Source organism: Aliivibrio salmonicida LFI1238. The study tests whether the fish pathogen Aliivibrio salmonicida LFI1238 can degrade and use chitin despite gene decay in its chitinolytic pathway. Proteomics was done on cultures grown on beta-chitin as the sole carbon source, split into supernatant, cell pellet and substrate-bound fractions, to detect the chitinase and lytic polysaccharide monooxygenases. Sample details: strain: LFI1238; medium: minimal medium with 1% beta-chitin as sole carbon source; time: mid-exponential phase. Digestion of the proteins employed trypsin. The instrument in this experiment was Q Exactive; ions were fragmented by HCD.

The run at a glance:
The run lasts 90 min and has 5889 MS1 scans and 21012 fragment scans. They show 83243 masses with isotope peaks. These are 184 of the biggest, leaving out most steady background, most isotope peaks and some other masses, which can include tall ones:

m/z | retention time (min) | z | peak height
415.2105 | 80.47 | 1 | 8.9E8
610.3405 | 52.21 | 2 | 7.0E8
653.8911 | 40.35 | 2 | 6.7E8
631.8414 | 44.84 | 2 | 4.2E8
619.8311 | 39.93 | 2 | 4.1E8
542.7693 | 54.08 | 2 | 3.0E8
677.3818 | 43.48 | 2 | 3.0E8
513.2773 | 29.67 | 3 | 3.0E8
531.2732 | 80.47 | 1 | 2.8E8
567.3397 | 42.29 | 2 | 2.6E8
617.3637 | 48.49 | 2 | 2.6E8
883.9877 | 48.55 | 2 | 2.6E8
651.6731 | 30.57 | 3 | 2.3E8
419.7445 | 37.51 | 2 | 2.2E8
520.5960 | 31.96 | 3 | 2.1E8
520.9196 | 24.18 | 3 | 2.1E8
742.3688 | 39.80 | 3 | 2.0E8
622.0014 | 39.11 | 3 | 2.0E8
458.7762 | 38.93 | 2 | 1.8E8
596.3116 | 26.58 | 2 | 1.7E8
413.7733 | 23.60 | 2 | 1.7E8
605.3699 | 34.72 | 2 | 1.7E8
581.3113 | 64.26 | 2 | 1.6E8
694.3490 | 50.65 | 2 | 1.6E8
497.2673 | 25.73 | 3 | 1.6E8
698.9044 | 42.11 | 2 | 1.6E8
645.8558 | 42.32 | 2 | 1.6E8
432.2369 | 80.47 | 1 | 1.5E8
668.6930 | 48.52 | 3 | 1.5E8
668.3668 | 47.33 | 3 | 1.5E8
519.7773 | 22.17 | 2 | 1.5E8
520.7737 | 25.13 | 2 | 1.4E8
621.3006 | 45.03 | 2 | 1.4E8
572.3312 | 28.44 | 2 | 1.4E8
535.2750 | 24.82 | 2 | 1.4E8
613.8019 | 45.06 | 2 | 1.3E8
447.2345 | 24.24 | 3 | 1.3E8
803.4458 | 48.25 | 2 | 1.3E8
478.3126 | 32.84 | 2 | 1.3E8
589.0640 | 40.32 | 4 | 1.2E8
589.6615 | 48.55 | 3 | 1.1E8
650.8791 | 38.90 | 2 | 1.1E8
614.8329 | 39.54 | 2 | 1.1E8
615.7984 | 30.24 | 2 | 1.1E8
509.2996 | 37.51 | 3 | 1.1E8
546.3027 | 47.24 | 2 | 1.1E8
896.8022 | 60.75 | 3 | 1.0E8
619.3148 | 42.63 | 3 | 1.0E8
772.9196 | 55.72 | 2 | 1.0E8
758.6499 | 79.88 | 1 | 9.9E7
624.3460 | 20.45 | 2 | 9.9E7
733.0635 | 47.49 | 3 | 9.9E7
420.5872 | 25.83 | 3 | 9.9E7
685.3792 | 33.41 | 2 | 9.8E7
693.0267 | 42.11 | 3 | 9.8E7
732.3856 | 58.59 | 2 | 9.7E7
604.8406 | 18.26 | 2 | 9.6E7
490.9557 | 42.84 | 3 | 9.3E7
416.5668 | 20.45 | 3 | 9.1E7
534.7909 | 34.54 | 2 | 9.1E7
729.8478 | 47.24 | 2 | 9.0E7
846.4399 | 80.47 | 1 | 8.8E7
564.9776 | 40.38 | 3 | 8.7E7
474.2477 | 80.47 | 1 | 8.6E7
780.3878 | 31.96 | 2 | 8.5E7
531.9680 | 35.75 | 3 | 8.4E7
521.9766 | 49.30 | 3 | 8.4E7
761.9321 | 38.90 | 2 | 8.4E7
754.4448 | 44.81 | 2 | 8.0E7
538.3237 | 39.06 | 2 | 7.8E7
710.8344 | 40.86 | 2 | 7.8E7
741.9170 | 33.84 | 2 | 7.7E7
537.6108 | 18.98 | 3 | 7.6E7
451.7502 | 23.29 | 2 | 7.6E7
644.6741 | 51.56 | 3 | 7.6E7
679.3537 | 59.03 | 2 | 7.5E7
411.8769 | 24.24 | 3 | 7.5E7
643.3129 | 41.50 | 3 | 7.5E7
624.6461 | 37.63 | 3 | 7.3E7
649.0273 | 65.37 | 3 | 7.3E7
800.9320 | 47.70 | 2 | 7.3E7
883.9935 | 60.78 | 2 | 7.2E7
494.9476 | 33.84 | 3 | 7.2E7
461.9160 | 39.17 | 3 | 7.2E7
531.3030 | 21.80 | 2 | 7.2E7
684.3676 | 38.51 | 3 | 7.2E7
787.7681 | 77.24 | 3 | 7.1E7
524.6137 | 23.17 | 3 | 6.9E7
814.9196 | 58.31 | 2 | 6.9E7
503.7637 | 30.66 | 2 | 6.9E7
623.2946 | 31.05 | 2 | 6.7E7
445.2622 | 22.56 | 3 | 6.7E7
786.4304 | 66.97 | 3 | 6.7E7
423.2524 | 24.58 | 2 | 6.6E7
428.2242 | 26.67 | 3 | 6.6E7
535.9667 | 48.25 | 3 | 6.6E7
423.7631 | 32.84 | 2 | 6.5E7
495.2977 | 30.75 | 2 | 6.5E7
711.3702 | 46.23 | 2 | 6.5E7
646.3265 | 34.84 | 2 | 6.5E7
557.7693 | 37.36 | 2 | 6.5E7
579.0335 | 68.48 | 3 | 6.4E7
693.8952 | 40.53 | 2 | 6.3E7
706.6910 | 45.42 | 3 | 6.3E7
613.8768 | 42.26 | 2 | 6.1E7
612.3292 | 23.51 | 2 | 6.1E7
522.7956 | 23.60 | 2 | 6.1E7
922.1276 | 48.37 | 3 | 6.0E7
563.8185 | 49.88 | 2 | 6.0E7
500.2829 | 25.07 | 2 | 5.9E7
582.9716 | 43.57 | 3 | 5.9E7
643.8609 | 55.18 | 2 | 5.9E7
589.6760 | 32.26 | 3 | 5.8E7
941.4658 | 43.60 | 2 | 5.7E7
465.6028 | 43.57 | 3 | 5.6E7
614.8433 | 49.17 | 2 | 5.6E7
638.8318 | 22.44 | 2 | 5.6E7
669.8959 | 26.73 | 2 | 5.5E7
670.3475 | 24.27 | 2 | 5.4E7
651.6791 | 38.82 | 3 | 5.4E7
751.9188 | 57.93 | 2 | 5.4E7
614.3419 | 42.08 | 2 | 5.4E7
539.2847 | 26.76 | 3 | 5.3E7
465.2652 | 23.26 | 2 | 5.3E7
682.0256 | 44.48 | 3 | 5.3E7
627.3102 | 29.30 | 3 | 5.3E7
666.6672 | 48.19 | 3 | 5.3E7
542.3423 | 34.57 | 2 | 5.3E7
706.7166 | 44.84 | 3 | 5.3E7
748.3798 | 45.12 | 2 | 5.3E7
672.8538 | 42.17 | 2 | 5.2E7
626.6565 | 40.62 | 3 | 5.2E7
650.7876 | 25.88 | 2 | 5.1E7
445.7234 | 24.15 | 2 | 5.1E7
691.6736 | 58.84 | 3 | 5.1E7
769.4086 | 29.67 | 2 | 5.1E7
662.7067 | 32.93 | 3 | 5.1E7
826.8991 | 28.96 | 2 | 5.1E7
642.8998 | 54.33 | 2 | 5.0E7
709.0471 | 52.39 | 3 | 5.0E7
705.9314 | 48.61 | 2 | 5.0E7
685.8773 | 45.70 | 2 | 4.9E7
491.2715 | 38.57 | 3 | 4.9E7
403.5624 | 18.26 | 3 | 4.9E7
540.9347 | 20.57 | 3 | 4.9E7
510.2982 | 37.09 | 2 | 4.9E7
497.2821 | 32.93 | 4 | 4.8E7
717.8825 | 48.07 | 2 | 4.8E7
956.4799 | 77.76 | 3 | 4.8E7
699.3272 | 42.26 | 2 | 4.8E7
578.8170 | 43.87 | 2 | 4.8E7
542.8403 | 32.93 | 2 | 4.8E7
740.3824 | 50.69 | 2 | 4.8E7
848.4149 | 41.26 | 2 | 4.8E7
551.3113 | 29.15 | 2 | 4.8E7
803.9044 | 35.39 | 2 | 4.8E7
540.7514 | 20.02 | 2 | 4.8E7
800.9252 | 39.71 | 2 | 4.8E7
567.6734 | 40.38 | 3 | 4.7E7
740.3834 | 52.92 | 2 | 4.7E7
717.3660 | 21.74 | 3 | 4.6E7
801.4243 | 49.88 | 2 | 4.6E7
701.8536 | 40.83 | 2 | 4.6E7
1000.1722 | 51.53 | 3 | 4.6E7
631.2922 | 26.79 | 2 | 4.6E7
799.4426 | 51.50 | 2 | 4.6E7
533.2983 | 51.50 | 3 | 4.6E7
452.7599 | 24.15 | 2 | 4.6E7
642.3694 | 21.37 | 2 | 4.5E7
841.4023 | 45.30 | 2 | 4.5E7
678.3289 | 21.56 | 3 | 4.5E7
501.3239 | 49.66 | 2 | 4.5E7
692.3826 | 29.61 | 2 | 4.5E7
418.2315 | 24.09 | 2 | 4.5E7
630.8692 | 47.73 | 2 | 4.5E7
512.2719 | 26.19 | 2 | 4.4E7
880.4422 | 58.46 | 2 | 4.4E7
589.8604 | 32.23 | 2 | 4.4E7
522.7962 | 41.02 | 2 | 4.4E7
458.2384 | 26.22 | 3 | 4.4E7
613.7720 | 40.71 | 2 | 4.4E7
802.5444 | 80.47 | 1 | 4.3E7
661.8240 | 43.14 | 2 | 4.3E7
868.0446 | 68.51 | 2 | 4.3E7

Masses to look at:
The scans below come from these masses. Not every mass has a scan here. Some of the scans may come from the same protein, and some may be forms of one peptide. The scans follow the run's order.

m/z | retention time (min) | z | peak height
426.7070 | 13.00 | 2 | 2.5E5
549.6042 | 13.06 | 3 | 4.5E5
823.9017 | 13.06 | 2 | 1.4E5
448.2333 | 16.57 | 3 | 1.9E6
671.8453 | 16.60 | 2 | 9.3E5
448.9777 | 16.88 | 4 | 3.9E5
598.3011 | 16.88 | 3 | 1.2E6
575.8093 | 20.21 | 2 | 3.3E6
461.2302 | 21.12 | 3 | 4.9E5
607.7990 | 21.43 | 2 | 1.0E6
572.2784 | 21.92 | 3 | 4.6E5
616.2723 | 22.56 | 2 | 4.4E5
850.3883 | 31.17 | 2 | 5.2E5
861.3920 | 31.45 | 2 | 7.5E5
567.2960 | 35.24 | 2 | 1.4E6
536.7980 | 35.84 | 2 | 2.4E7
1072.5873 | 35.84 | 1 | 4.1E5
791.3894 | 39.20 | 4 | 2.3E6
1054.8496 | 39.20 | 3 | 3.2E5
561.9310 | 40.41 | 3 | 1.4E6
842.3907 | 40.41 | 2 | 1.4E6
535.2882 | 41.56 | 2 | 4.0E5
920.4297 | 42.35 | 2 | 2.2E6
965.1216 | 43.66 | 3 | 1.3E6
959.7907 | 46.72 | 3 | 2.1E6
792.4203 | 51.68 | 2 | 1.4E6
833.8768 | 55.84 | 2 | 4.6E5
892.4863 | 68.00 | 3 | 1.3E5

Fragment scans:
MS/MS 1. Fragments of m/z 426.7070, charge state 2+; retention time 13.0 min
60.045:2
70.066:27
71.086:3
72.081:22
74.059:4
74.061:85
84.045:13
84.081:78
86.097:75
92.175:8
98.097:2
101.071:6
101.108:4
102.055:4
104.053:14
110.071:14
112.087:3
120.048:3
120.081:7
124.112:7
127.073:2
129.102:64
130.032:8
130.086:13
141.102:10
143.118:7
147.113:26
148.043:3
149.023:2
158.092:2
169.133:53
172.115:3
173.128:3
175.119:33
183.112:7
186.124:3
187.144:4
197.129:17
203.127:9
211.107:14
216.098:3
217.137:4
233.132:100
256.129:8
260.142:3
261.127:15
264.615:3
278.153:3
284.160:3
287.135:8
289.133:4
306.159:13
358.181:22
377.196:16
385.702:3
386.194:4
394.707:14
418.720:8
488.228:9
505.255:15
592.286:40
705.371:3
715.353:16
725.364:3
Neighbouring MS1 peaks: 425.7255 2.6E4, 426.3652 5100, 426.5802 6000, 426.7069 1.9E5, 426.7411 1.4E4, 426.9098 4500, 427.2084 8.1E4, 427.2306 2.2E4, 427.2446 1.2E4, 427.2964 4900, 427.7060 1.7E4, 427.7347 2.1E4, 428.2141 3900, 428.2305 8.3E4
Explained peaks: 175.119 [y1], 306.159 [y2], 377.196 [y3], 505.255 [y4], 592.286 [y5], 705.371 [y6], 261.127 [b2], 158.092 [y1-NH3], 289.133 [y2-NH3], 488.228 [y4-NH3], 197.129 [b2-CH4SO], 284.160 [b3-CH4SO], 120.048 [a1], 233.132 [a2], 394.707 [p-CH4SO^2], 287.135 [internal SQA], 60.045 [immonium S], 84.045 [immonium Q-NH3], 86.097 [immonium L/I], 101.071 [immonium Q], 104.053 [immonium M], 112.087 [immonium R-NH3]
Proposed sequence: M[Oxidation]LSQAMR (confidence 99%)
From: Protein RecA (recA, B6ENH8)

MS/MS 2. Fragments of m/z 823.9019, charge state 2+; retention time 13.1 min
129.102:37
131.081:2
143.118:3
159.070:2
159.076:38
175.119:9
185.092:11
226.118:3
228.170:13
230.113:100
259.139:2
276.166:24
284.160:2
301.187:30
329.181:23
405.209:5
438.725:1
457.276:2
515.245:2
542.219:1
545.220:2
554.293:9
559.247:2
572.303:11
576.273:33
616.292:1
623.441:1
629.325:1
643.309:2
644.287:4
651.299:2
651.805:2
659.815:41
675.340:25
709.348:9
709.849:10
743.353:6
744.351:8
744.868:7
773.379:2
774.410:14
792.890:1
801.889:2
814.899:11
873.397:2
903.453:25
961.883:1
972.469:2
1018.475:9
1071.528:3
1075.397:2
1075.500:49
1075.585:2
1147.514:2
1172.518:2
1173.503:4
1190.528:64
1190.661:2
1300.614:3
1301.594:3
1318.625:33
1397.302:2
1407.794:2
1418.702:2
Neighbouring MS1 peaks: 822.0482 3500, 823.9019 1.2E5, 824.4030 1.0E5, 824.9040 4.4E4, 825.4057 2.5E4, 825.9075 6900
Explained peaks: 175.119 [y1], 276.166 [y2], 405.209 [y3], 576.273 [y5], 675.340 [y6], 774.410 [y7], 903.453 [y8], 1018.475 [y9], 1075.500 [y10], 1190.528 [y11], 1318.625 [y12], 659.815 [y12^2], 709.348 [y13^2], 744.868 [y14^2], 773.379 [y15^2], 159.076 [b2], 230.113 [b3], 329.181 [b4], 457.276 [b5], 572.303 [b6], 629.325 [b7], 744.351 [b8], 873.397 [b9], 972.469 [b10], 1071.528 [b11], 259.139 [y2-NH3], 559.247 [y5-NH3], 1172.518 [y11-H2O], 1173.503 [y11-NH3], 1300.614 [y12-H2O], 1301.594 [y12-NH3], 651.299 [y12-NH3^2], 554.293 [b6-H2O], 131.081 [a2], 301.187 [a4], 814.899 [p-H2O^2], 228.170 [internal VK], 651.805 [y12-NH3^2+i], 709.849 [y13^2+i]
Proposed sequence: TGAVKDGDEVVGNETR (confidence 99%)
From: Protein RecA (recA, B6ENH8)

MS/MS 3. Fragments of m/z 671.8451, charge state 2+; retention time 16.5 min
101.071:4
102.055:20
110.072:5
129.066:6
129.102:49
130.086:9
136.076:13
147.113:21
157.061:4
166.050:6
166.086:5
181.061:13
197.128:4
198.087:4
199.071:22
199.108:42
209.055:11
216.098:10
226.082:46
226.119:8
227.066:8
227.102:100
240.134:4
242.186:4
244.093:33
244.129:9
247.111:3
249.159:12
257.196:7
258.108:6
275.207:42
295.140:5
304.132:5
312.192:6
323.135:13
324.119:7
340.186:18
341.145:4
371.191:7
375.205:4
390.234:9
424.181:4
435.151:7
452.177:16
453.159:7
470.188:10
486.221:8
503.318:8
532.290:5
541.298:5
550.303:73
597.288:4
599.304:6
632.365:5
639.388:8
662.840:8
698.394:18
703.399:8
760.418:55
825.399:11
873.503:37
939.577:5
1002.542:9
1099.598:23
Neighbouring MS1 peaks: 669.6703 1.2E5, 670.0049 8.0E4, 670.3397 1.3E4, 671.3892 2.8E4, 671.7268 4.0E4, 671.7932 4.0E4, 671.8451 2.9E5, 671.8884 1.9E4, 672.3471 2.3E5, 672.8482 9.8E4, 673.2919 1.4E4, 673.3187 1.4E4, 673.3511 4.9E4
Explained peaks: 147.113 [y1], 275.207 [y2], 390.234 [y3], 503.318 [y4], 632.365 [y5], 703.399 [y6], 760.418 [y7], 873.503 [y8], 1002.542 [y9], 1099.598 [y10], 550.303 [y10^2], 244.093 [b2], 341.145 [b3], 470.188 [b4], 129.102 [y1-H2O], 130.086 [y1-NH3], 257.196 [y2-H2O], 541.298 [y10-H2O^2], 226.082 [b2-H2O], 227.066 [b2-NH3], 323.135 [b3-H2O], 324.119 [b3-NH3], 452.177 [b4-H2O], 453.159 [b4-NH3], 102.055 [a1], 216.098 [a2], 662.840 [p-H2O^2], 101.071 [internal GA-CO], 129.066 [internal GA], 199.108 [internal PE-CO], 227.102 [internal PE], 244.129 [internal DK], 258.108 [internal GAE], 340.186 [internal PEI], 371.191 [internal EIGA], 597.288 [internal PEIGAE]
Proposed sequence: ENPEIGAELDKK (confidence 99%)
From: Protein RecA (recA, B6ENH8)

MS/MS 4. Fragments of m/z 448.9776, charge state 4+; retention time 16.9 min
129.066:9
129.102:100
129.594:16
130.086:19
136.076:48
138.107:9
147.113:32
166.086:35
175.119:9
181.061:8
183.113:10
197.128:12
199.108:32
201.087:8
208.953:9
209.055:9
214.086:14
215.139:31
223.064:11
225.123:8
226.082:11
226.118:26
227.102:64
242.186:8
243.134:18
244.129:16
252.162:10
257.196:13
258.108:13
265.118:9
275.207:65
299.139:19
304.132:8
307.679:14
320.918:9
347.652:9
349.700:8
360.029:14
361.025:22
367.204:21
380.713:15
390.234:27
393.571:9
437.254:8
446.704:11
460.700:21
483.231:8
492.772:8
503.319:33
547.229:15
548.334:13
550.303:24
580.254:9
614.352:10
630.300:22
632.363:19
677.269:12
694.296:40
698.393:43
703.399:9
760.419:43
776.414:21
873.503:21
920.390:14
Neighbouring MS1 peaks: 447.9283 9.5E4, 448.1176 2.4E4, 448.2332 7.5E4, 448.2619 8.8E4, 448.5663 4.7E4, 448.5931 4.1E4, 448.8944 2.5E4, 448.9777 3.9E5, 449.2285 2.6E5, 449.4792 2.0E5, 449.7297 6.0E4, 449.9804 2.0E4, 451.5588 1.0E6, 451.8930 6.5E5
Against scan 3, the neutral mass is about 450.21 Da heavier. The peaks in common include scan 3's y2, y3, y4, y5, y6, y7, y8 and y10^2. Moved by the same mass: that scan's b2 to 694.296 (b5 here), b4 to 920.390 (b7 here).
Explained peaks: 147.113 [y1], 275.207 [y2], 138.107 [y2^2], 390.234 [y3], 503.319 [y4], 252.162 [y4^2], 632.363 [y5], 703.399 [y6], 760.419 [y7], 380.713 [y7^2], 873.503 [y8], 437.254 [y8^2], 550.303 [y10^2], 367.204 [y10^3], 580.254 [b4], 694.296 [b5], 347.652 [b5^2], 920.390 [b7], 460.700 [b7^2], 129.102 [y1-H2O], 130.086 [y1-NH3], 257.196 [y2-H2O], 129.594 [y2-NH3^2], 614.352 [y5-H2O], 307.679 [y5-H2O^2], 492.772 [y9-H2O^2], 630.300 [b5-CH4SO], 677.269 [b5-NH3], 129.066 [internal GA], 199.108 [internal PE-CO], 201.087 [internal AE], 215.139 [internal EI-CO], 225.123 [internal EI-H2O], 227.102 [internal PE], 243.134 [internal EI], 244.129 [internal DK], 258.108 [internal GAE], 547.229 [internal M[Oxidation]REN]
Proposed sequence: FM[Oxidation]RENPEIGAELDKK (confidence 99%)
From: Protein RecA (recA, B6ENH8)

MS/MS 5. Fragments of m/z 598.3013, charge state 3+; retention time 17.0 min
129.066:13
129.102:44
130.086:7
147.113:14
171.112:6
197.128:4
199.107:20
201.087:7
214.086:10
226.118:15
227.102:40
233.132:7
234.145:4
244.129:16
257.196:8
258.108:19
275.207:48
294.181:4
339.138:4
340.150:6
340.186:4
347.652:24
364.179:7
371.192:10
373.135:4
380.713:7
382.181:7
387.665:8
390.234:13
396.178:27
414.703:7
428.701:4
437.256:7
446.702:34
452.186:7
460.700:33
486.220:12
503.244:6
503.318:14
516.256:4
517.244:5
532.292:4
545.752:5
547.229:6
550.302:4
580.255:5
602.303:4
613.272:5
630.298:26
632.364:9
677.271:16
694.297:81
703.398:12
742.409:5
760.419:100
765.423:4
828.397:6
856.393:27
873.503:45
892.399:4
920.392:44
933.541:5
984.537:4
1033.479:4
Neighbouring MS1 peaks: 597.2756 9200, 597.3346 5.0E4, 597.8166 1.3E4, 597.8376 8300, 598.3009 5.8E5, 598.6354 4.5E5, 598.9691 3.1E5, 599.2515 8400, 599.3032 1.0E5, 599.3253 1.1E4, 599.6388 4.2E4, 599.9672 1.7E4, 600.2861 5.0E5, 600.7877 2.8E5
The same neutral mass as scan 4, at another charge and at about the same time. Shared peaks include that scan's y4, y5, y6, y7, y7^2, y8, y8^2 and y10^2.
Explained peaks: 147.113 [y1], 275.207 [y2], 390.234 [y3], 503.318 [y4], 632.364 [y5], 703.398 [y6], 760.419 [y7], 380.713 [y7^2], 873.503 [y8], 437.256 [y8^2], 550.302 [y10^2], 580.255 [b4], 694.297 [b5], 347.652 [b5^2], 396.178 [b6^2], 920.392 [b7], 460.700 [b7^2], 1033.479 [b8], 517.244 [b8^2], 545.752 [b9^2], 129.102 [y1-H2O], 130.086 [y1-NH3], 257.196 [y2-H2O], 742.409 [y7-H2O], 984.537 [y9-H2O], 516.256 [b4-CH4SO], 630.298 [b5-CH4SO], 677.271 [b5-NH3], 339.138 [b5-NH3^2], 387.665 [b6-NH3^2], 856.393 [b7-CH4SO], 452.186 [b7-NH3^2], 892.399 [a7], 129.066 [internal GA], 171.112 [internal IG], 199.107 [internal PE-CO], 201.087 [internal AE], 227.102 [internal PE], 244.129 [internal DK], 258.108 [internal GAE], 340.186 [internal PEI], 371.192 [internal EIGA], 547.229 [internal M[Oxidation]REN]
Proposed sequence: FM[Oxidation]RENPEIGAELDKK (confidence 99%)
From: Protein RecA (recA, B6ENH8)

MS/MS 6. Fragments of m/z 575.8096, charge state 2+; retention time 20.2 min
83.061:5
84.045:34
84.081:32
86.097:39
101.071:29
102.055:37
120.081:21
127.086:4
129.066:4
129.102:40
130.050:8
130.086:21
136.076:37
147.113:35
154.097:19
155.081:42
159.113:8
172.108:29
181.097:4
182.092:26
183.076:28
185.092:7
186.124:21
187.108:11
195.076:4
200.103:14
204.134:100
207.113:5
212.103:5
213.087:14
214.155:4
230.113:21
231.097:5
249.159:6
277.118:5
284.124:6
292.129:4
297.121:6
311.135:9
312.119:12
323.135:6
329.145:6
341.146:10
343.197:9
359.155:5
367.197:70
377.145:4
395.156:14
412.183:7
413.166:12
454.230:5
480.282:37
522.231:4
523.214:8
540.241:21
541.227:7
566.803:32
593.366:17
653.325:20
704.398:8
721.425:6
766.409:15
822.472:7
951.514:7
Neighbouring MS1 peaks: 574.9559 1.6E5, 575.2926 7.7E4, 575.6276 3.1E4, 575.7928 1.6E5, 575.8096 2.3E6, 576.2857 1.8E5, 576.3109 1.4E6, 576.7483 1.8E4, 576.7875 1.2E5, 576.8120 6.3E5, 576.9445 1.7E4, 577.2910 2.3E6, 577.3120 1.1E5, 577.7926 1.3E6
Explained peaks: 147.113 [y1], 204.134 [y2], 367.197 [y3], 480.282 [y4], 593.366 [y5], 721.425 [y6], 822.472 [y7], 951.514 [y8], 200.103 [b2], 329.145 [b3], 129.102 [y1-H2O], 130.086 [y1-NH3], 186.124 [y2-H2O], 187.108 [y2-NH3], 704.398 [y6-NH3], 182.092 [b2-H2O], 183.076 [b2-NH3], 311.135 [b3-H2O], 312.119 [b3-NH3], 412.183 [b4-H2O], 413.166 [b4-NH3], 540.241 [b5-H2O], 541.227 [b5-NH3], 653.325 [b6-H2O], 766.409 [b7-H2O], 101.071 [a1], 172.108 [a2], 566.803 [p-H2O^2], 212.103 [internal TQ-H2O], 213.087 [internal ET-H2O], 230.113 [internal TQ], 231.097 [internal ET], 341.146 [internal ETQ-H2O], 343.197 [internal TQI], 359.155 [internal ETQ], 84.045 [immonium E-H2O], 84.081 [immonium K-NH3], 86.097 [immonium L/I], 102.055 [immonium E], 136.076 [immonium Y]
Proposed sequence: QAETQILYGK (confidence 99%)
From: Protein RecA (recA, B6ENH8)

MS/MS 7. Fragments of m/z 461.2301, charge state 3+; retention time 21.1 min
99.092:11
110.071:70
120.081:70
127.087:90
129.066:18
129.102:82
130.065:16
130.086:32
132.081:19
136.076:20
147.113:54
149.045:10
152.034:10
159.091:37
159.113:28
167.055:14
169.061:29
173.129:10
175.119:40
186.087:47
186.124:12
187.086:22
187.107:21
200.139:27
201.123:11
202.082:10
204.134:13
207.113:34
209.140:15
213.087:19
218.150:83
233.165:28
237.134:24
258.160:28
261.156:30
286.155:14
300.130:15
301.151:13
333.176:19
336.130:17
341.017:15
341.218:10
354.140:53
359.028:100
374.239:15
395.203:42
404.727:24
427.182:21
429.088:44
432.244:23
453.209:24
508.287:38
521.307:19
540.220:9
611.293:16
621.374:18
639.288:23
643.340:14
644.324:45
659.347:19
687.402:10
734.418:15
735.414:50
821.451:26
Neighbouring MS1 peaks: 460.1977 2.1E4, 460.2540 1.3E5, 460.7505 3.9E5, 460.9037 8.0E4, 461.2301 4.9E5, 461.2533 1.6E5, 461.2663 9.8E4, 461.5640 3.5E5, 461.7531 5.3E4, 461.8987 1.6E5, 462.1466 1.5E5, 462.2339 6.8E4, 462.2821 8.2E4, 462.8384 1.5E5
Explained peaks: none
Proposed sequence: no confident match
A peptide near this m/z would explain some peaks: VSNVFIGGK (2+, m/z 460.76): 147.113 [y1], 187.107 [b2], 204.134 [y2], 261.156 [y3], 301.151 [b3], 374.239 [y4], 521.307 [y5], 734.418 [y7], 821.451 [y8]

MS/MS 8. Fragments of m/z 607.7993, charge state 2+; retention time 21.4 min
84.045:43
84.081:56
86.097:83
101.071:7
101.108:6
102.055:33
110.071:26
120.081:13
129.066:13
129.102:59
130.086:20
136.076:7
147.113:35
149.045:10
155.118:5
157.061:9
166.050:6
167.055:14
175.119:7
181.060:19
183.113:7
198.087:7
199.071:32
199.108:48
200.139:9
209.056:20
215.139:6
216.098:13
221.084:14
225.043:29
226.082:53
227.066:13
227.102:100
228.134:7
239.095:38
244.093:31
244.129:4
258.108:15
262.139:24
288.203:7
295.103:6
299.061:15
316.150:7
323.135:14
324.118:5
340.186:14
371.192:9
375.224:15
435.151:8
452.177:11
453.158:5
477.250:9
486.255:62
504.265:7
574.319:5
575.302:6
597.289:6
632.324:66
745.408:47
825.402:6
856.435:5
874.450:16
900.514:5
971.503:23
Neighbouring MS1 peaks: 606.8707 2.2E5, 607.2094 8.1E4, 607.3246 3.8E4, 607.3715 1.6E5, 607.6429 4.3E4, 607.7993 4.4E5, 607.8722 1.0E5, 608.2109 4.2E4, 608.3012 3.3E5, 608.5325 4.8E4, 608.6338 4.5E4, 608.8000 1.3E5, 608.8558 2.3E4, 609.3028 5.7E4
Relative to scan 3, the neutral mass is about 128.09 Da lighter. Shared peaks include scan 3's b2 and y1. Moved by the same mass: scan 3's y3 to 262.139 (y2 here), y4 to 375.224 (y3 here), y5 to 504.265 (y4 here), y6 to 575.302 (y5 here), y7 to 632.324 (y6 here).
Explained peaks: 147.113 [y1], 262.139 [y2], 375.224 [y3], 504.265 [y4], 575.302 [y5], 632.324 [y6], 745.408 [y7], 874.450 [y8], 971.503 [y9], 486.255 [y9^2], 244.093 [b2], 129.102 [y1-H2O], 130.086 [y1-NH3], 244.129 [y2-H2O], 856.435 [y8-H2O], 477.250 [y9-H2O^2], 226.082 [b2-H2O], 227.066 [b2-NH3], 323.135 [b3-H2O], 324.118 [b3-NH3], 452.177 [b4-H2O], 453.158 [b4-NH3], 102.055 [a1], 216.098 [a2], 101.071 [internal GA-CO], 129.066 [internal GA], 199.108 [internal PE-CO], 227.102 [internal PE], 258.108 [internal GAE], 340.186 [internal PEI], 371.192 [internal EIGA], 597.289 [internal PEIGAE], 84.045 [immonium E-H2O], 84.081 [immonium K-NH3], 86.097 [immonium L/I], 101.108 [immonium K]
Proposed sequence: ENPEIGAELDK (confidence 99%)
From: Protein RecA (recA, B6ENH8)

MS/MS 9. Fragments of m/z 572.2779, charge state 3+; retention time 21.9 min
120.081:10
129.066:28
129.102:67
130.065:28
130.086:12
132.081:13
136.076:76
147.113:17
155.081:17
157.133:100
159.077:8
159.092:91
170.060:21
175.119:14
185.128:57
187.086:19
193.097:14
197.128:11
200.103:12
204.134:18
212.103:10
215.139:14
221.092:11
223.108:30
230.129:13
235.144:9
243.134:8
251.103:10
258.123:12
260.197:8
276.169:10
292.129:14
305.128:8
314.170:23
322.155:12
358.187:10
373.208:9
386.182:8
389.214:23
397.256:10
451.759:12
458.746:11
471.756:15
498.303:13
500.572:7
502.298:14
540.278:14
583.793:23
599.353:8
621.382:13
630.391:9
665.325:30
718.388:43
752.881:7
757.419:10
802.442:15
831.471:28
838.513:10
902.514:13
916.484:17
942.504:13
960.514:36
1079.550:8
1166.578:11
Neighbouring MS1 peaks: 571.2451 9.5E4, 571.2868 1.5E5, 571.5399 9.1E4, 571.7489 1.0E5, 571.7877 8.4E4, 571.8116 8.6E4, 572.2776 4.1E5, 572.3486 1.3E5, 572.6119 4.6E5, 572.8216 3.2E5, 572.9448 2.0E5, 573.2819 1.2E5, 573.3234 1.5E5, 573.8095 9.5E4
Explained peaks: 147.113 [y1], 204.134 [y2], 389.214 [y4], 502.298 [y5], 630.391 [y6], 802.442 [y8], 916.484 [y9], 458.746 [y9^2], 1079.550 [y10], 540.278 [y10^2], 1166.578 [y11], 583.793 [y11^2], 665.325 [y12^2], 129.066 [b2], 200.103 [b3], 386.182 [b4], 129.102 [y1-H2O], 130.086 [y1-NH3], 358.187 [a4], 136.076 [immonium Y], 159.092 [immonium W]
Proposed sequence: AGAWYSYNGDKIGQGK (confidence 99%)
From: Protein RecA (recA, B6ENH8)
Likely co-fragmented peptide: AIELGYTHLK (2+, m/z 572.82): 185.128 [b2], 260.197 [y2], 314.170 [b3], 397.256 [y3], 498.303 [y4], 718.388 [y6], 831.471 [y7], 960.514 [y8]

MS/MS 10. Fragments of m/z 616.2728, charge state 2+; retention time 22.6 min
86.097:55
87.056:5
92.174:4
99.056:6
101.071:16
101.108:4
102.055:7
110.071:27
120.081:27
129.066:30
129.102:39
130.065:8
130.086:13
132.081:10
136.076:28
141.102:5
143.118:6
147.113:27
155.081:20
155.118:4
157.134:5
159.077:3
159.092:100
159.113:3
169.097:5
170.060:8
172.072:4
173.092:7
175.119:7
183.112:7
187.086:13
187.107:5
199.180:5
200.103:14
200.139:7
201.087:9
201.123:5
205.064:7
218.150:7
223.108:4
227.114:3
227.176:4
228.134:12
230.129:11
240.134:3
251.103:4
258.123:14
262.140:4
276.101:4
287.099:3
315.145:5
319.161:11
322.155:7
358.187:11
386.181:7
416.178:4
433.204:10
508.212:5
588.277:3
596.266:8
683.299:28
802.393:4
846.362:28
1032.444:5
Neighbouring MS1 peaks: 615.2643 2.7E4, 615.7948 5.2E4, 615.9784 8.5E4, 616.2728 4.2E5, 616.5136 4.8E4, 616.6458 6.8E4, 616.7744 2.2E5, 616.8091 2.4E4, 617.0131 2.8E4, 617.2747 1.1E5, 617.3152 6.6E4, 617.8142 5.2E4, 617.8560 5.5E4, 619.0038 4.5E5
Against scan 9, the neutral mass is about 483.28 Da lighter. Shared peaks include scan 9's b2, b3, b4 and y1. Shifted by that mass: that scan's y8 to 319.161 (y3 here), y9 to 433.204 (y4 here), y10 to 596.266 (y5 here), y11 to 683.299 (y6 here).
Explained peaks: 147.113 [y1], 262.140 [y2], 319.161 [y3], 433.204 [y4], 596.266 [y5], 683.299 [y6], 846.362 [y7], 1032.444 [y8], 129.066 [b2], 200.103 [b3], 386.181 [b4], 129.102 [y1-H2O], 130.086 [y1-NH3], 416.178 [y4-NH3], 508.212 [y8-NH3^2], 101.071 [a2], 358.187 [a4], 172.072 [internal NG], 223.108 [internal YS-CO], 230.129 [internal AW-CO], 251.103 [internal YS], 258.123 [internal AW], 287.099 [internal NGD], 315.145 [internal GAW], 87.056 [immonium N], 101.108 [immonium K], 136.076 [immonium Y], 159.092 [immonium W]
Proposed sequence: AGAWYSYNGDK (confidence 99%)
From: Protein RecA (recA, B6ENH8)

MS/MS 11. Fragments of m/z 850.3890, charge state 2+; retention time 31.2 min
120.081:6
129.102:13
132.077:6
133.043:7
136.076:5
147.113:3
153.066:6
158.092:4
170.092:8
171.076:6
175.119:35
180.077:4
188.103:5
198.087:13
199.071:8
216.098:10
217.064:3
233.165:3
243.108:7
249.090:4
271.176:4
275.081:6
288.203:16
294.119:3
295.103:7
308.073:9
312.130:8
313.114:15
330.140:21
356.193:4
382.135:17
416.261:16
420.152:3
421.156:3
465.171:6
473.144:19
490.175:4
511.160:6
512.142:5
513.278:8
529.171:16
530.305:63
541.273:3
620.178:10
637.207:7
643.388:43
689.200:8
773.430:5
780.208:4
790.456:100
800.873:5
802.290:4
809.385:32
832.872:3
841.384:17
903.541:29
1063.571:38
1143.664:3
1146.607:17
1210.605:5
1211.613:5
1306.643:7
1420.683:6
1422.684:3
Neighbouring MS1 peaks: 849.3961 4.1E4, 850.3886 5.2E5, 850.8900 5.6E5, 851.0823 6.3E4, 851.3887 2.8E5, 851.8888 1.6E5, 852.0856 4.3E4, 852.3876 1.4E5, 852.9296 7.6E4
Explained peaks: 175.119 [y1], 288.203 [y2], 416.261 [y3], 530.305 [y4], 643.388 [y5], 790.456 [y6], 903.541 [y7], 1063.571 [y8], 1210.605 [y9], 216.098 [b2], 330.140 [b3], 490.175 [b4], 637.207 [b5], 158.092 [y1-NH3], 271.176 [y2-NH3], 513.278 [y4-NH3], 773.430 [y6-NH3], 1146.607 [y9-CH4SO], 1306.643 [y10-CH4SO], 1420.683 [y11-CH4SO], 198.087 [b2-H2O], 199.071 [b2-NH3], 312.130 [b3-H2O], 313.114 [b3-NH3], 473.144 [b4-NH3], 620.178 [b5-NH3], 780.208 [b6-NH3], 188.103 [a2], 841.384 [p-H2O^2], 243.108 [internal NQ], 275.081 [internal NC[Carbamidomethyl]], 308.073 [internal C[Carbamidomethyl]M[Oxidation]], 356.193 [internal INQ], 421.156 [internal M[Oxidation]C[Carbamidomethyl]I], 120.081 [immonium F], 133.043 [immonium C(cam)], 1211.613 [y9+i]
Proposed sequence: QSNC[Carbamidomethyl]M[Oxidation]C[Carbamidomethyl]IFINQIR (confidence 99%)
From: Protein RecA (recA, B6ENH8)

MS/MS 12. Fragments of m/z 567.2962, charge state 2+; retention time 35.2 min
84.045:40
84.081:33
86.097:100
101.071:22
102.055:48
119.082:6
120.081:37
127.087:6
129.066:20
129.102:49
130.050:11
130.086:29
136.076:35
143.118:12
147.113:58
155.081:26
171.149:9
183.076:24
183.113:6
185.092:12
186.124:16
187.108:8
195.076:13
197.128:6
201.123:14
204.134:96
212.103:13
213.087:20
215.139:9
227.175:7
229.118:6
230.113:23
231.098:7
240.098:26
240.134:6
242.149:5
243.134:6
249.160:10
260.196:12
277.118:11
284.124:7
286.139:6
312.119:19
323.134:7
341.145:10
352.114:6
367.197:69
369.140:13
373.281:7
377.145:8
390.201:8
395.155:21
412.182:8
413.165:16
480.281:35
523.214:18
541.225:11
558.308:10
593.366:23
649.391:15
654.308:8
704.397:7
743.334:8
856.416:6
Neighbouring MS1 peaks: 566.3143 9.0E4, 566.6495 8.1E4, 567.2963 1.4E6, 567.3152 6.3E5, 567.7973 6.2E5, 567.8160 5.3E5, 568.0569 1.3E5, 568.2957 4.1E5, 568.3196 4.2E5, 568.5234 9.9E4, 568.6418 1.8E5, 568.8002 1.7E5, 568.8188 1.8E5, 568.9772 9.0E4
Compared with scan 6, this peptide measures about 17.03 Da lighter. Shared peaks include scan 6's y1, y2, y3, y4 and y5. Moved by the same mass: scan 6's b2 to 183.076, b3 to 312.119.
Explained peaks: 147.113 [y1], 204.134 [y2], 367.197 [y3], 480.281 [y4], 593.366 [y5], 183.076 [b2], 312.119 [b3], 413.165 [b4], 541.225 [b5], 654.308 [b6], 129.102 [y1-H2O], 130.086 [y1-NH3], 186.124 [y2-H2O], 187.108 [y2-NH3], 704.397 [y6-NH3], 395.155 [b4-H2O], 523.214 [b5-H2O], 84.045 [a1], 155.081 [a2], 284.124 [a3], 212.103 [internal TQ-H2O], 213.087 [internal ET-H2O], 227.175 [internal IL], 230.113 [internal TQ], 231.098 [internal ET], 242.149 [internal QI], 84.081 [immonium K-NH3], 86.097 [immonium L/I], 101.071 [immonium Q], 102.055 [immonium E], 136.076 [immonium Y]
Proposed sequence: [Gln->pyro-Glu]-QAETQILYGK (confidence 99%)
From: Protein RecA (recA, B6ENH8)

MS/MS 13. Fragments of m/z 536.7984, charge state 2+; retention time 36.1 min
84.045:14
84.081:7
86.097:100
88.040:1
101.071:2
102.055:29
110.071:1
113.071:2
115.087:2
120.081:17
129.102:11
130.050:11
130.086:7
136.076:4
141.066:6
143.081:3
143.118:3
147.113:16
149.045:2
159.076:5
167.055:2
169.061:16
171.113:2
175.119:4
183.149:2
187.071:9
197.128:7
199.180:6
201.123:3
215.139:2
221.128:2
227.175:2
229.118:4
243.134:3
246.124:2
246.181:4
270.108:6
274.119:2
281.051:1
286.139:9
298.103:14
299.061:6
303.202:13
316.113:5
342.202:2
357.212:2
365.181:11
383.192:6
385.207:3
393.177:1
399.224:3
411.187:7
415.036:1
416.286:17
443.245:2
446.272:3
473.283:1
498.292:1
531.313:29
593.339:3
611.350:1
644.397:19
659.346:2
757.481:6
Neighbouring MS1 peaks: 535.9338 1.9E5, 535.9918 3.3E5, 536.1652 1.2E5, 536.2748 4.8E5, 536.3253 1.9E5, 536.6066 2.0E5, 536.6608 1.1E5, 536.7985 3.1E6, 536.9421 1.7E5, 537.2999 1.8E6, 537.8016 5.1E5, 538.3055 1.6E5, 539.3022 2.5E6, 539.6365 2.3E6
Explained peaks: 147.113 [y1], 246.181 [y2], 303.202 [y3], 416.286 [y4], 531.313 [y5], 644.397 [y6], 757.481 [y7], 187.071 [b2], 316.113 [b3], 129.102 [y1-H2O], 130.086 [y1-NH3], 169.061 [b2-H2O], 298.103 [b3-H2O], 411.187 [b4-H2O], 102.055 [a1], 159.076 [a2], 143.118 [internal LG-CO], 171.113 [internal LG], 199.180 [internal LI-CO], 201.123 [internal ID-CO], 215.139 [internal EL-CO], 227.175 [internal LI], 229.118 [internal ID], 243.134 [internal EL], 286.139 [internal DLG], 342.202 [internal LID], 385.207 [internal DLGV], 399.224 [internal IDLG], 84.045 [immonium E-H2O], 84.081 [immonium K-NH3], 86.097 [immonium L/I], 88.040 [immonium D]
Proposed sequence: EGELIDLGVK (confidence 99%)
From: Protein RecA (recA, B6ENH8)

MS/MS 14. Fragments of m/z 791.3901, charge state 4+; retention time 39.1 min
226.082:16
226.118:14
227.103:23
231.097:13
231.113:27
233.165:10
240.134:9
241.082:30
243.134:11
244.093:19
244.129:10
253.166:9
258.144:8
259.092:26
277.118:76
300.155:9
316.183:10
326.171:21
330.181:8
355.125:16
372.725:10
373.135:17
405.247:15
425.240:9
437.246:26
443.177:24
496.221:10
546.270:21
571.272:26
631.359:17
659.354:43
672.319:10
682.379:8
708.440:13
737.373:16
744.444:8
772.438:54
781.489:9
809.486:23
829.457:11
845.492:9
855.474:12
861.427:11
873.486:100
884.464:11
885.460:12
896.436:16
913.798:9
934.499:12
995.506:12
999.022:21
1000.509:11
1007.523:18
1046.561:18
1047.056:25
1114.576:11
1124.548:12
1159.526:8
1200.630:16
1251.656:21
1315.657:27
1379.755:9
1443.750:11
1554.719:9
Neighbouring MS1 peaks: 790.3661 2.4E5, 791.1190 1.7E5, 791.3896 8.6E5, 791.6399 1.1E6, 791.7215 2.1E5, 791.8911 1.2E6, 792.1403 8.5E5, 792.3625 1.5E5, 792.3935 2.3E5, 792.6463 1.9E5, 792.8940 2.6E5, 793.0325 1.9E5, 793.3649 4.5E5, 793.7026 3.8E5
Explained peaks: 546.270 [b4], 659.354 [b5], 330.181 [b5^2], 772.438 [b6], 873.486 [b7], 437.246 [b7^2], 1200.630 [b10], 1315.657 [b11], 1443.750 [b12], 934.499 [b16^2], 999.022 [b17^2], 913.798 [b23^3], 277.118 [y2-H2O], 253.166 [b2-NH3], 708.440 [b6-CH4SO], 809.486 [b7-CH4SO], 855.474 [b7-H2O], 1251.656 [b11-CH4SO], 1379.755 [b12-CH4SO], 631.359 [a5], 744.444 [a6], 845.492 [a7], 300.155 [internal TPT], 326.171 [internal PEV], 355.125 [internal EEN-H2O], 373.135 [internal EEN], 425.240 [internal PEVV], 443.177 [internal PTED], 571.272 [internal PTEDK], 682.379 [internal PEVVEK]
Proposed sequence: LREM[Oxidation]LLTPTEDKPEVVEKIEEENEEF (confidence 90%)
From: Protein RecA (recA, B6ENH8)

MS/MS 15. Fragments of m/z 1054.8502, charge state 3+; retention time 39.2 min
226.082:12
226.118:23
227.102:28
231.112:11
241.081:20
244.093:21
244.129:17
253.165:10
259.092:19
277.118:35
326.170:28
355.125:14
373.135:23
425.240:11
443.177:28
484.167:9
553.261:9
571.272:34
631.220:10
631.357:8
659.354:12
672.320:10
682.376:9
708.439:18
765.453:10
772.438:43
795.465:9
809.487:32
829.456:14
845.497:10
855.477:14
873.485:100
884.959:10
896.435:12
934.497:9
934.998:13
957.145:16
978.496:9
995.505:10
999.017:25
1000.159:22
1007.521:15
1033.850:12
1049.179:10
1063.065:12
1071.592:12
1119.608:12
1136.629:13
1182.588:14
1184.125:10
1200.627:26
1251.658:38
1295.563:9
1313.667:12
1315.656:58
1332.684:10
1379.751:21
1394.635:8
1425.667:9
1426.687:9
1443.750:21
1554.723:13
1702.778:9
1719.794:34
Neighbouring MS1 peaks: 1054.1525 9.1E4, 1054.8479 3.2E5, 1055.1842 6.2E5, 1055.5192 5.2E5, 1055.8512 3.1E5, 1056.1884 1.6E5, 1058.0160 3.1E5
Same neutral mass as scan 14, in a different charge state and at about the same time. The peaks in common include scan 14's b5, b6, b7, b10, b11, b12, b16^2 and b17^2.
Explained peaks: 1295.563 [y10], 1394.635 [y11], 1719.794 [y14], 659.354 [b5], 772.438 [b6], 873.485 [b7], 1071.592 [b9], 1200.627 [b10], 1315.656 [b11], 1443.750 [b12], 884.959 [b15^2], 934.497 [b16^2], 999.017 [b17^2], 1063.065 [b18^2], 1119.608 [b19^2], 1184.125 [b20^2], 277.118 [y2-H2O], 1702.778 [y14-NH3], 253.165 [b2-NH3], 708.439 [b6-CH4SO], 809.487 [b7-CH4SO], 855.477 [b7-H2O], 1136.629 [b10-CH4SO], 1251.658 [b11-CH4SO], 1379.751 [b12-CH4SO], 631.357 [a5], 1049.179 [p-NH3^3], 226.082 [internal EN-H2O], 227.102 [internal PE], 241.081 [internal EE-H2O], 244.093 [internal EN], 244.129 [internal DK], 259.092 [internal EE], 326.170 [internal PEV], 355.125 [internal EEN-H2O], 373.135 [internal EEN], 425.240 [internal PEVV], 443.177 [internal PTED], 571.272 [internal PTEDK], 682.376 [internal PEVVEK], 934.998 [b16^2+i]
Proposed sequence: LREM[Oxidation]LLTPTEDKPEVVEKIEEENEEF (confidence 99%)
From: Protein RecA (recA, B6ENH8)

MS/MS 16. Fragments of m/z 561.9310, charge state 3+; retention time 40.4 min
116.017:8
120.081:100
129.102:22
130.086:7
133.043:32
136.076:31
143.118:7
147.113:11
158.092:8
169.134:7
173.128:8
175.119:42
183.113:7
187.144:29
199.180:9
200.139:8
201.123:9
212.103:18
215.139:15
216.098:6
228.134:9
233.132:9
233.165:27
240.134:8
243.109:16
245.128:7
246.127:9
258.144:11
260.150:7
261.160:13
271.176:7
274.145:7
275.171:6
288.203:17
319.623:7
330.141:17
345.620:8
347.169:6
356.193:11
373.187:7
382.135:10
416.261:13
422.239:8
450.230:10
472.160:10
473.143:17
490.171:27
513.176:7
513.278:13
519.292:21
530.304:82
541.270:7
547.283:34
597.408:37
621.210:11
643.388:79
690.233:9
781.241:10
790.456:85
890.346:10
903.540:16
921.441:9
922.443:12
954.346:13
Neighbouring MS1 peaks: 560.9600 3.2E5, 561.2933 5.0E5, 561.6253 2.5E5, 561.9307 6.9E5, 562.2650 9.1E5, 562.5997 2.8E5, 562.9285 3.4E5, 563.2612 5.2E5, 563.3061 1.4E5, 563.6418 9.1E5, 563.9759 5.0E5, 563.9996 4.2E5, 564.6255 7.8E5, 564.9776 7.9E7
Relative to scan 11, the neutral mass is about 15.99 Da lighter. The peaks in common include that scan's b4, y1, y2, y3, y4, y5, y6 and y7. Shifted by that mass: that scan's b5 to 621.210.
Explained peaks: 175.119 [y1], 288.203 [y2], 416.261 [y3], 530.304 [y4], 643.388 [y5], 790.456 [y6], 903.540 [y7], 216.098 [b2], 330.141 [b3], 490.171 [b4], 621.210 [b5], 781.241 [b6], 158.092 [y1-NH3], 271.176 [y2-NH3], 513.278 [y4-NH3], 472.160 [b4-H2O], 473.143 [b4-NH3], 200.139 [internal IN-CO], 228.134 [internal IN], 233.165 [internal IF-CO], 243.109 [internal NQ], 261.160 [internal IF], 356.193 [internal INQ], 120.081 [immonium F], 133.043 [immonium C(cam)]
Proposed sequence: QSNC[Carbamidomethyl]MC[Carbamidomethyl]IFINQIR (confidence 99%)
From: Protein RecA (recA, B6ENH8)

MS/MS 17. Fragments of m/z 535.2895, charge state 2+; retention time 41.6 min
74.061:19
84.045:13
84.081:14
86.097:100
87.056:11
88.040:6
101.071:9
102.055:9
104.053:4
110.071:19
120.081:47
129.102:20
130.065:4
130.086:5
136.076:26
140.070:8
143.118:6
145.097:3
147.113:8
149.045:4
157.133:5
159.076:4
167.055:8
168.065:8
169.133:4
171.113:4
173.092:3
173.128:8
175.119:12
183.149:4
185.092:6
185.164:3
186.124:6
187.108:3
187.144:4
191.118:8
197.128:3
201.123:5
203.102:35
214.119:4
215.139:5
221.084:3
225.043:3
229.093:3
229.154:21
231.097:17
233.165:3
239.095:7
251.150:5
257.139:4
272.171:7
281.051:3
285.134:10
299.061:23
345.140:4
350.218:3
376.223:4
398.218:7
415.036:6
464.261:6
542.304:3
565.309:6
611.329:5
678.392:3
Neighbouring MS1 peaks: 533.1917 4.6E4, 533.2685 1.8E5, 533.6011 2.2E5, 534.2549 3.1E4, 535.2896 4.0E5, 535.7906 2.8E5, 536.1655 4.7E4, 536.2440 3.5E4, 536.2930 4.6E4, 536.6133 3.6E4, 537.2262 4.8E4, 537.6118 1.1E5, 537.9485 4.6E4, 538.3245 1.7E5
Explained peaks: 229.154 [y2], 376.223 [y3], 231.097 [b2], 345.140 [b3], 74.061 [a1], 203.102 [a2], 186.124 [internal NV-CO], 214.119 [internal NV], 251.150 [internal IH], 257.139 [internal HF-CO], 285.134 [internal HF], 350.218 [internal VIH], 398.218 [internal IHF], 464.261 [internal NVIH], 84.045 [immonium E-H2O], 86.097 [immonium L/I], 87.056 [immonium N], 102.055 [immonium E], 110.071 [immonium H], 120.081 [immonium F]
Proposed sequence: TENVIHFPL (confidence 95%)
From: Beta-mannosidase-like galactose-binding domain-containing protein (VSAL_I0523, B6EMS9)

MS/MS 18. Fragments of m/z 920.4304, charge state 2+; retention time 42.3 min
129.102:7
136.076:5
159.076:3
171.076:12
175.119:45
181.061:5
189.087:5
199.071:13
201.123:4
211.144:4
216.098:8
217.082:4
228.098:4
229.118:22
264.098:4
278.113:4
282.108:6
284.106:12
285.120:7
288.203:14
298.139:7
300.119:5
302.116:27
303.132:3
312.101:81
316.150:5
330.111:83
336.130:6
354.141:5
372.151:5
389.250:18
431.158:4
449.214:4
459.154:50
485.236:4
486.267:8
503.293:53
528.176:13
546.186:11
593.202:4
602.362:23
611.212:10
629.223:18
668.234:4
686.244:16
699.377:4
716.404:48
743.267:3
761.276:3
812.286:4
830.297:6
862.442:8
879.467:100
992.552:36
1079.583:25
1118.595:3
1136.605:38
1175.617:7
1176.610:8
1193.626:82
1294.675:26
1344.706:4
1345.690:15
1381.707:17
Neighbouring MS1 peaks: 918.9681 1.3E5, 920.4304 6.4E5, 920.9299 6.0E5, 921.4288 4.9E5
Explained peaks: none
Proposed sequence: no confident match

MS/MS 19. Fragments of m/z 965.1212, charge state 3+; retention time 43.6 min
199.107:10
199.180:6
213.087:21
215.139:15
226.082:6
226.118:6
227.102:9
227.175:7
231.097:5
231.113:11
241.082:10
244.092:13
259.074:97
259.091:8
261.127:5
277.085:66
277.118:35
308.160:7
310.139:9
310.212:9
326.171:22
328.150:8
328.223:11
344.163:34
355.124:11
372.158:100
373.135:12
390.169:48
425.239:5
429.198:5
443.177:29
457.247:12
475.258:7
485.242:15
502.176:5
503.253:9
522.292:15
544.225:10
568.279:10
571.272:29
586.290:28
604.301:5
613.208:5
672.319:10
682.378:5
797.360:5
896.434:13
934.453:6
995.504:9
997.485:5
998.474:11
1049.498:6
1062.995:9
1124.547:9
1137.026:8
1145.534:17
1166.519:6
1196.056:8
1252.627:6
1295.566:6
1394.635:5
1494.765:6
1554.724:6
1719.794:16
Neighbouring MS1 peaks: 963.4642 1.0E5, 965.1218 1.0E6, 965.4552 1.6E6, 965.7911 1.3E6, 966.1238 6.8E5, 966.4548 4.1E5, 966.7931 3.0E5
Against scan 15, this peptide measures about 269.19 Da lighter. Shared peaks include scan 15's y10, y11 and y14. Shifted by that mass: scan 15's b5 to 390.169 (b3 here), b6 to 503.253 (b4 here), b7 to 604.301 (b5 here).
Explained peaks: 1166.519 [y9], 1295.566 [y10], 1394.635 [y11], 1719.794 [y14], 1145.534 [y19^2], 1196.056 [y20^2], 277.085 [b2], 390.169 [b3], 503.253 [b4], 604.301 [b5], 277.118 [y2-H2O], 1137.026 [y19-NH3^2], 213.087 [b2-CH4SO], 259.074 [b2-H2O], 326.171 [b3-CH4SO], 372.158 [b3-H2O], 485.242 [b4-H2O], 586.290 [b5-H2O], 475.258 [a4], 199.107 [internal TP], 199.180 [internal LL-CO], 215.139 [internal LT], 226.082 [internal EN-H2O], 227.102 [internal PE], 227.175 [internal LL], 231.097 [internal TE], 241.082 [internal EE-H2O], 244.092 [internal EN], 259.091 [internal EE], 261.127 [internal M[Oxidation]L], 310.139 [internal PTE-H2O], 310.212 [internal LLT-H2O], 328.150 [internal PTE], 328.223 [internal LLT], 355.124 [internal EEN-H2O], 373.135 [internal EEN], 425.239 [internal PEVV], 429.198 [internal TPTE], 443.177 [internal PTED], 502.176 [internal EEEN], 571.272 [internal PTEDK], 682.378 [internal PEVVEK]
Proposed sequence: EM[Oxidation]LLTPTEDKPEVVEKIEEENEEF (confidence 90%)
From: Protein RecA (recA, B6ENH8)

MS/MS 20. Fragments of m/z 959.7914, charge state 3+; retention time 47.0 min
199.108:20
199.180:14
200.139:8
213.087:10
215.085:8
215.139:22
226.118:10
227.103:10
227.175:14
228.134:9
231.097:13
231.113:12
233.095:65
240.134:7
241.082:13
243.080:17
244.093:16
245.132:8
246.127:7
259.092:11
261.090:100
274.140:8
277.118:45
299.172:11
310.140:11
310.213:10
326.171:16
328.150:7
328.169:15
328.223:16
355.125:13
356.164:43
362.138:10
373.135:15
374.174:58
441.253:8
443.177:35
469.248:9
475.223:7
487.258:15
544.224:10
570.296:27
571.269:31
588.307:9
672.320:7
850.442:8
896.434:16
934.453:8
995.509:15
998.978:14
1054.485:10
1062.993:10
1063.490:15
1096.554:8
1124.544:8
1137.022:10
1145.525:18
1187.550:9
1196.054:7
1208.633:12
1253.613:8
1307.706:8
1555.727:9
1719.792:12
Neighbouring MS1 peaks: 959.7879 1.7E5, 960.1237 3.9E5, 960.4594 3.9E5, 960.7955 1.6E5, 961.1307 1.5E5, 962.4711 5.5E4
Against scan 19, this peptide measures about 15.99 Da lighter. Shared peaks include scan 19's y14, y19^2 and y20^2. Moved by the same mass: that scan's b2 to 261.090, b3 to 374.174, b4 to 487.258, b5 to 588.307.
Explained peaks: 1719.792 [y14], 1145.525 [y19^2], 1196.054 [y20^2], 261.090 [b2], 374.174 [b3], 487.258 [b4], 588.307 [b5], 277.118 [y2-H2O], 1137.022 [y19-NH3^2], 1187.550 [y20-NH3^2], 243.080 [b2-H2O], 356.164 [b3-H2O], 469.248 [b4-H2O], 570.296 [b5-H2O], 233.095 [a2], 199.108 [internal TP], 199.180 [internal LL-CO], 213.087 [internal TE-H2O], 215.139 [internal LT], 227.103 [internal PE], 227.175 [internal LL], 231.097 [internal TE], 241.082 [internal EE-H2O], 244.093 [internal EN], 245.132 [internal ML], 259.092 [internal EE], 310.140 [internal PTE-H2O], 310.213 [internal LLT-H2O], 326.171 [internal PEV], 328.150 [internal PTE], 328.223 [internal LLT], 355.125 [internal EEN-H2O], 373.135 [internal EEN], 443.177 [internal PTED], 571.269 [internal PTEDK]
Proposed sequence: EMLLTPTEDKPEVVEKIEEENEEF (confidence 60%); else none of these (confidence 40%)
From: Protein RecA (recA, B6ENH8), if the peptide is right

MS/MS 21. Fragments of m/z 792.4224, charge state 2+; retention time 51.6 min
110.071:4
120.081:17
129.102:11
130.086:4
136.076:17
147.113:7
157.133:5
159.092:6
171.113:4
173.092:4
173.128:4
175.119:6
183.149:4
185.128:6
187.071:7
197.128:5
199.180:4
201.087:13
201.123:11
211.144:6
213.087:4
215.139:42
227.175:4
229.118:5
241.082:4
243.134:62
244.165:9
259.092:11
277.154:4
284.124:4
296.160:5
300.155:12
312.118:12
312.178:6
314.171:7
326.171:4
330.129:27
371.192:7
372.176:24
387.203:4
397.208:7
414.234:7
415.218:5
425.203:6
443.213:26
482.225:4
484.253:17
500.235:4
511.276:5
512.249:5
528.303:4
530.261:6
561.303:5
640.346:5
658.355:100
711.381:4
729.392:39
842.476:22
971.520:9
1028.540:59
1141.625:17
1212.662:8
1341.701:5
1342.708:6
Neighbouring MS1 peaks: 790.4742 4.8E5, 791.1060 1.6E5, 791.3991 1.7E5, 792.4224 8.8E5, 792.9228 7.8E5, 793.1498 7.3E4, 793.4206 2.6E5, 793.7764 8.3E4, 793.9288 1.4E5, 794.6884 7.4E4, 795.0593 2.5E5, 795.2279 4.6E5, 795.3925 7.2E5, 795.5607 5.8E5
Explained peaks: none
Proposed sequence: unassigned

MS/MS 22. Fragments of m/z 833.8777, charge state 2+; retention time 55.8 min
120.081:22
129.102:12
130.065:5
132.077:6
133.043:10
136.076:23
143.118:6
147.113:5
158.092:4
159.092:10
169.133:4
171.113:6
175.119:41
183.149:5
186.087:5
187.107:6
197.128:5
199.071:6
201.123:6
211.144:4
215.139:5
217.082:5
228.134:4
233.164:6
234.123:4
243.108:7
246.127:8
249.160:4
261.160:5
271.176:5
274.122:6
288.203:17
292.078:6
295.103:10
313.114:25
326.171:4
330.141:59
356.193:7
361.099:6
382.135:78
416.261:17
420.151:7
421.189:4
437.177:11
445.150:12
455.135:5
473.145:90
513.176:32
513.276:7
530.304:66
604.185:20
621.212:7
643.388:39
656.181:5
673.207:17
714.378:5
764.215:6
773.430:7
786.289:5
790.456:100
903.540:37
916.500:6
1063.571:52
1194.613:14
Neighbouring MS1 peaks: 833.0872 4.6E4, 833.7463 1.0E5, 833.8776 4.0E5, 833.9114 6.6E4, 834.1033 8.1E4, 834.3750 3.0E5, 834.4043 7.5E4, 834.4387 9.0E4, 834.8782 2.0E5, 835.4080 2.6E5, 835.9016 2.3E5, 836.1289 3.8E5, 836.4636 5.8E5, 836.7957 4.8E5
Against scan 16, this peptide measures about 17.03 Da lighter. Recurring here: that scan's y1, y2, y3, y4, y5, y6 and y7. Shifted by that mass: that scan's b2 to 199.071, b3 to 313.114, b4 to 473.145, b5 to 604.185, b6 to 764.215.
Explained peaks: 175.119 [y1], 288.203 [y2], 416.261 [y3], 530.304 [y4], 643.388 [y5], 790.456 [y6], 903.540 [y7], 1063.571 [y8], 1194.613 [y9], 199.071 [b2], 313.114 [b3], 473.145 [b4], 604.185 [b5], 764.215 [b6], 158.092 [y1-NH3], 271.176 [y2-NH3], 513.276 [y4-NH3], 773.430 [y6-NH3], 295.103 [b3-H2O], 455.135 [b4-H2O], 445.150 [a4], 228.134 [internal IN], 233.164 [internal IF-CO], 243.108 [internal NQ], 246.127 [internal C[Carbamidomethyl]I-CO], 261.160 [internal IF], 274.122 [internal C[Carbamidomethyl]I], 292.078 [internal C[Carbamidomethyl]M], 356.193 [internal INQ], 421.189 [internal C[Carbamidomethyl]IF], 120.081 [immonium F], 133.043 [immonium C(cam)]
Proposed sequence: [Gln->pyro-Glu]-QSNC[Carbamidomethyl]MC[Carbamidomethyl]IFINQIR (confidence 99%)
From: Protein RecA (recA, B6ENH8)

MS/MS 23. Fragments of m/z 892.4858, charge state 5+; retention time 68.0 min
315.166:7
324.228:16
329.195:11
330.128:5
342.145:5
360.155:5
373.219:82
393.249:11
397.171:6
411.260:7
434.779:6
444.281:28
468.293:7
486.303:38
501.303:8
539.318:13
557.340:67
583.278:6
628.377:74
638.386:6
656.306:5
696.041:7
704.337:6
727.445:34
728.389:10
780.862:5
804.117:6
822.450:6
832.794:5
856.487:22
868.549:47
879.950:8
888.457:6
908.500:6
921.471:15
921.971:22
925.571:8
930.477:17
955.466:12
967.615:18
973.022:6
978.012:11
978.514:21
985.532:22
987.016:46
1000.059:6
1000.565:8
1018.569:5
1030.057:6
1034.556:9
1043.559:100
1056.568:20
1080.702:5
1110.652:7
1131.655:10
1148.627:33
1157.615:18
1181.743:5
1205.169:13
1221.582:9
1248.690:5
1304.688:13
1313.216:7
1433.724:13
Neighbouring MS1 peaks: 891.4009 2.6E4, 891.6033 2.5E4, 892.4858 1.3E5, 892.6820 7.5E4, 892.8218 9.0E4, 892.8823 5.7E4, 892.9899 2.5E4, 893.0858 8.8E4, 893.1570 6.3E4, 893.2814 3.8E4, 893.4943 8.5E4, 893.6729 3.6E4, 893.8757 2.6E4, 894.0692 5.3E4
Explained peaks: none
Proposed sequence: no reliable match

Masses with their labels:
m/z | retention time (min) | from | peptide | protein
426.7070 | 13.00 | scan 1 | M[Oxidation]LSQAMR | recA
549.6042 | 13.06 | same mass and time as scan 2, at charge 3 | TGAVKDGDEVVGNETR | recA
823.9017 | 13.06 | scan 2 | TGAVKDGDEVVGNETR | recA
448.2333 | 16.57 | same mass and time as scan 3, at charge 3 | ENPEIGAELDKK | recA
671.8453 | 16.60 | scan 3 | ENPEIGAELDKK | recA
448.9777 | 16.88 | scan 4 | FM[Oxidation]RENPEIGAELDKK | recA
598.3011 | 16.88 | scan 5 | FM[Oxidation]RENPEIGAELDKK | recA
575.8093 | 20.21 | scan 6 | QAETQILYGK | recA
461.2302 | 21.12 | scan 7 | unlabelled | -
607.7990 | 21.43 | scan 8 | ENPEIGAELDK | recA
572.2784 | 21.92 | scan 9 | AGAWYSYNGDKIGQGK | recA
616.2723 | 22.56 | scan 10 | AGAWYSYNGDK | recA
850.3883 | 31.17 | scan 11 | QSNC[Carbamidomethyl]M[Oxidation]C[Carbamidomethyl]IFINQIR | recA
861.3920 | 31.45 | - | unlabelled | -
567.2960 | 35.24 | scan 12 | [Gln->pyro-Glu]-QAETQILYGK | recA
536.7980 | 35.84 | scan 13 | EGELIDLGVK | recA
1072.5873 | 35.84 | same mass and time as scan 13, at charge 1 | EGELIDLGVK | recA
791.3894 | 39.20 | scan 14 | LREM[Oxidation]LLTPTEDKPEVVEKIEEENEEF | recA
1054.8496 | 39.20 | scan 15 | LREM[Oxidation]LLTPTEDKPEVVEKIEEENEEF | recA
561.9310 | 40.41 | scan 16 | QSNC[Carbamidomethyl]MC[Carbamidomethyl]IFINQIR | recA
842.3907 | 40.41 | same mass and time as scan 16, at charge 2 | QSNC[Carbamidomethyl]MC[Carbamidomethyl]IFINQIR | recA
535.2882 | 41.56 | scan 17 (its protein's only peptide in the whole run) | TENVIHFPL | Beta-mannosidase-like galactose-binding domain-containing protein (B6EMS9) (rests on one peptide)
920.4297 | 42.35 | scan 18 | unlabelled | -
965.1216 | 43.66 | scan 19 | EM[Oxidation]LLTPTEDKPEVVEKIEEENEEF | recA
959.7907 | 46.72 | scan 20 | EMLLTPTEDKPEVVEKIEEENEEF (uncertain) | recA, if the peptide is right
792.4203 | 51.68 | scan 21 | unlabelled | -
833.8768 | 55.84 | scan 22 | [Gln->pyro-Glu]-QSNC[Carbamidomethyl]MC[Carbamidomethyl]IFINQIR | recA
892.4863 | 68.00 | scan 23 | unlabelled | -

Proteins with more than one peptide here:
- Scans 1, 2, 3, 4, 5, 6, 8, 9, 10, 11, 12, 13, 14, 15, 16, 19 and 22: 12 peptides of Protein RecA (recA, B6ENH8). These scans cover residues 169-175, 183-195, 227-242, 256-265, 270-279, 286-301 and 307-347 of its 347 residues. Scan 20 may belong here too.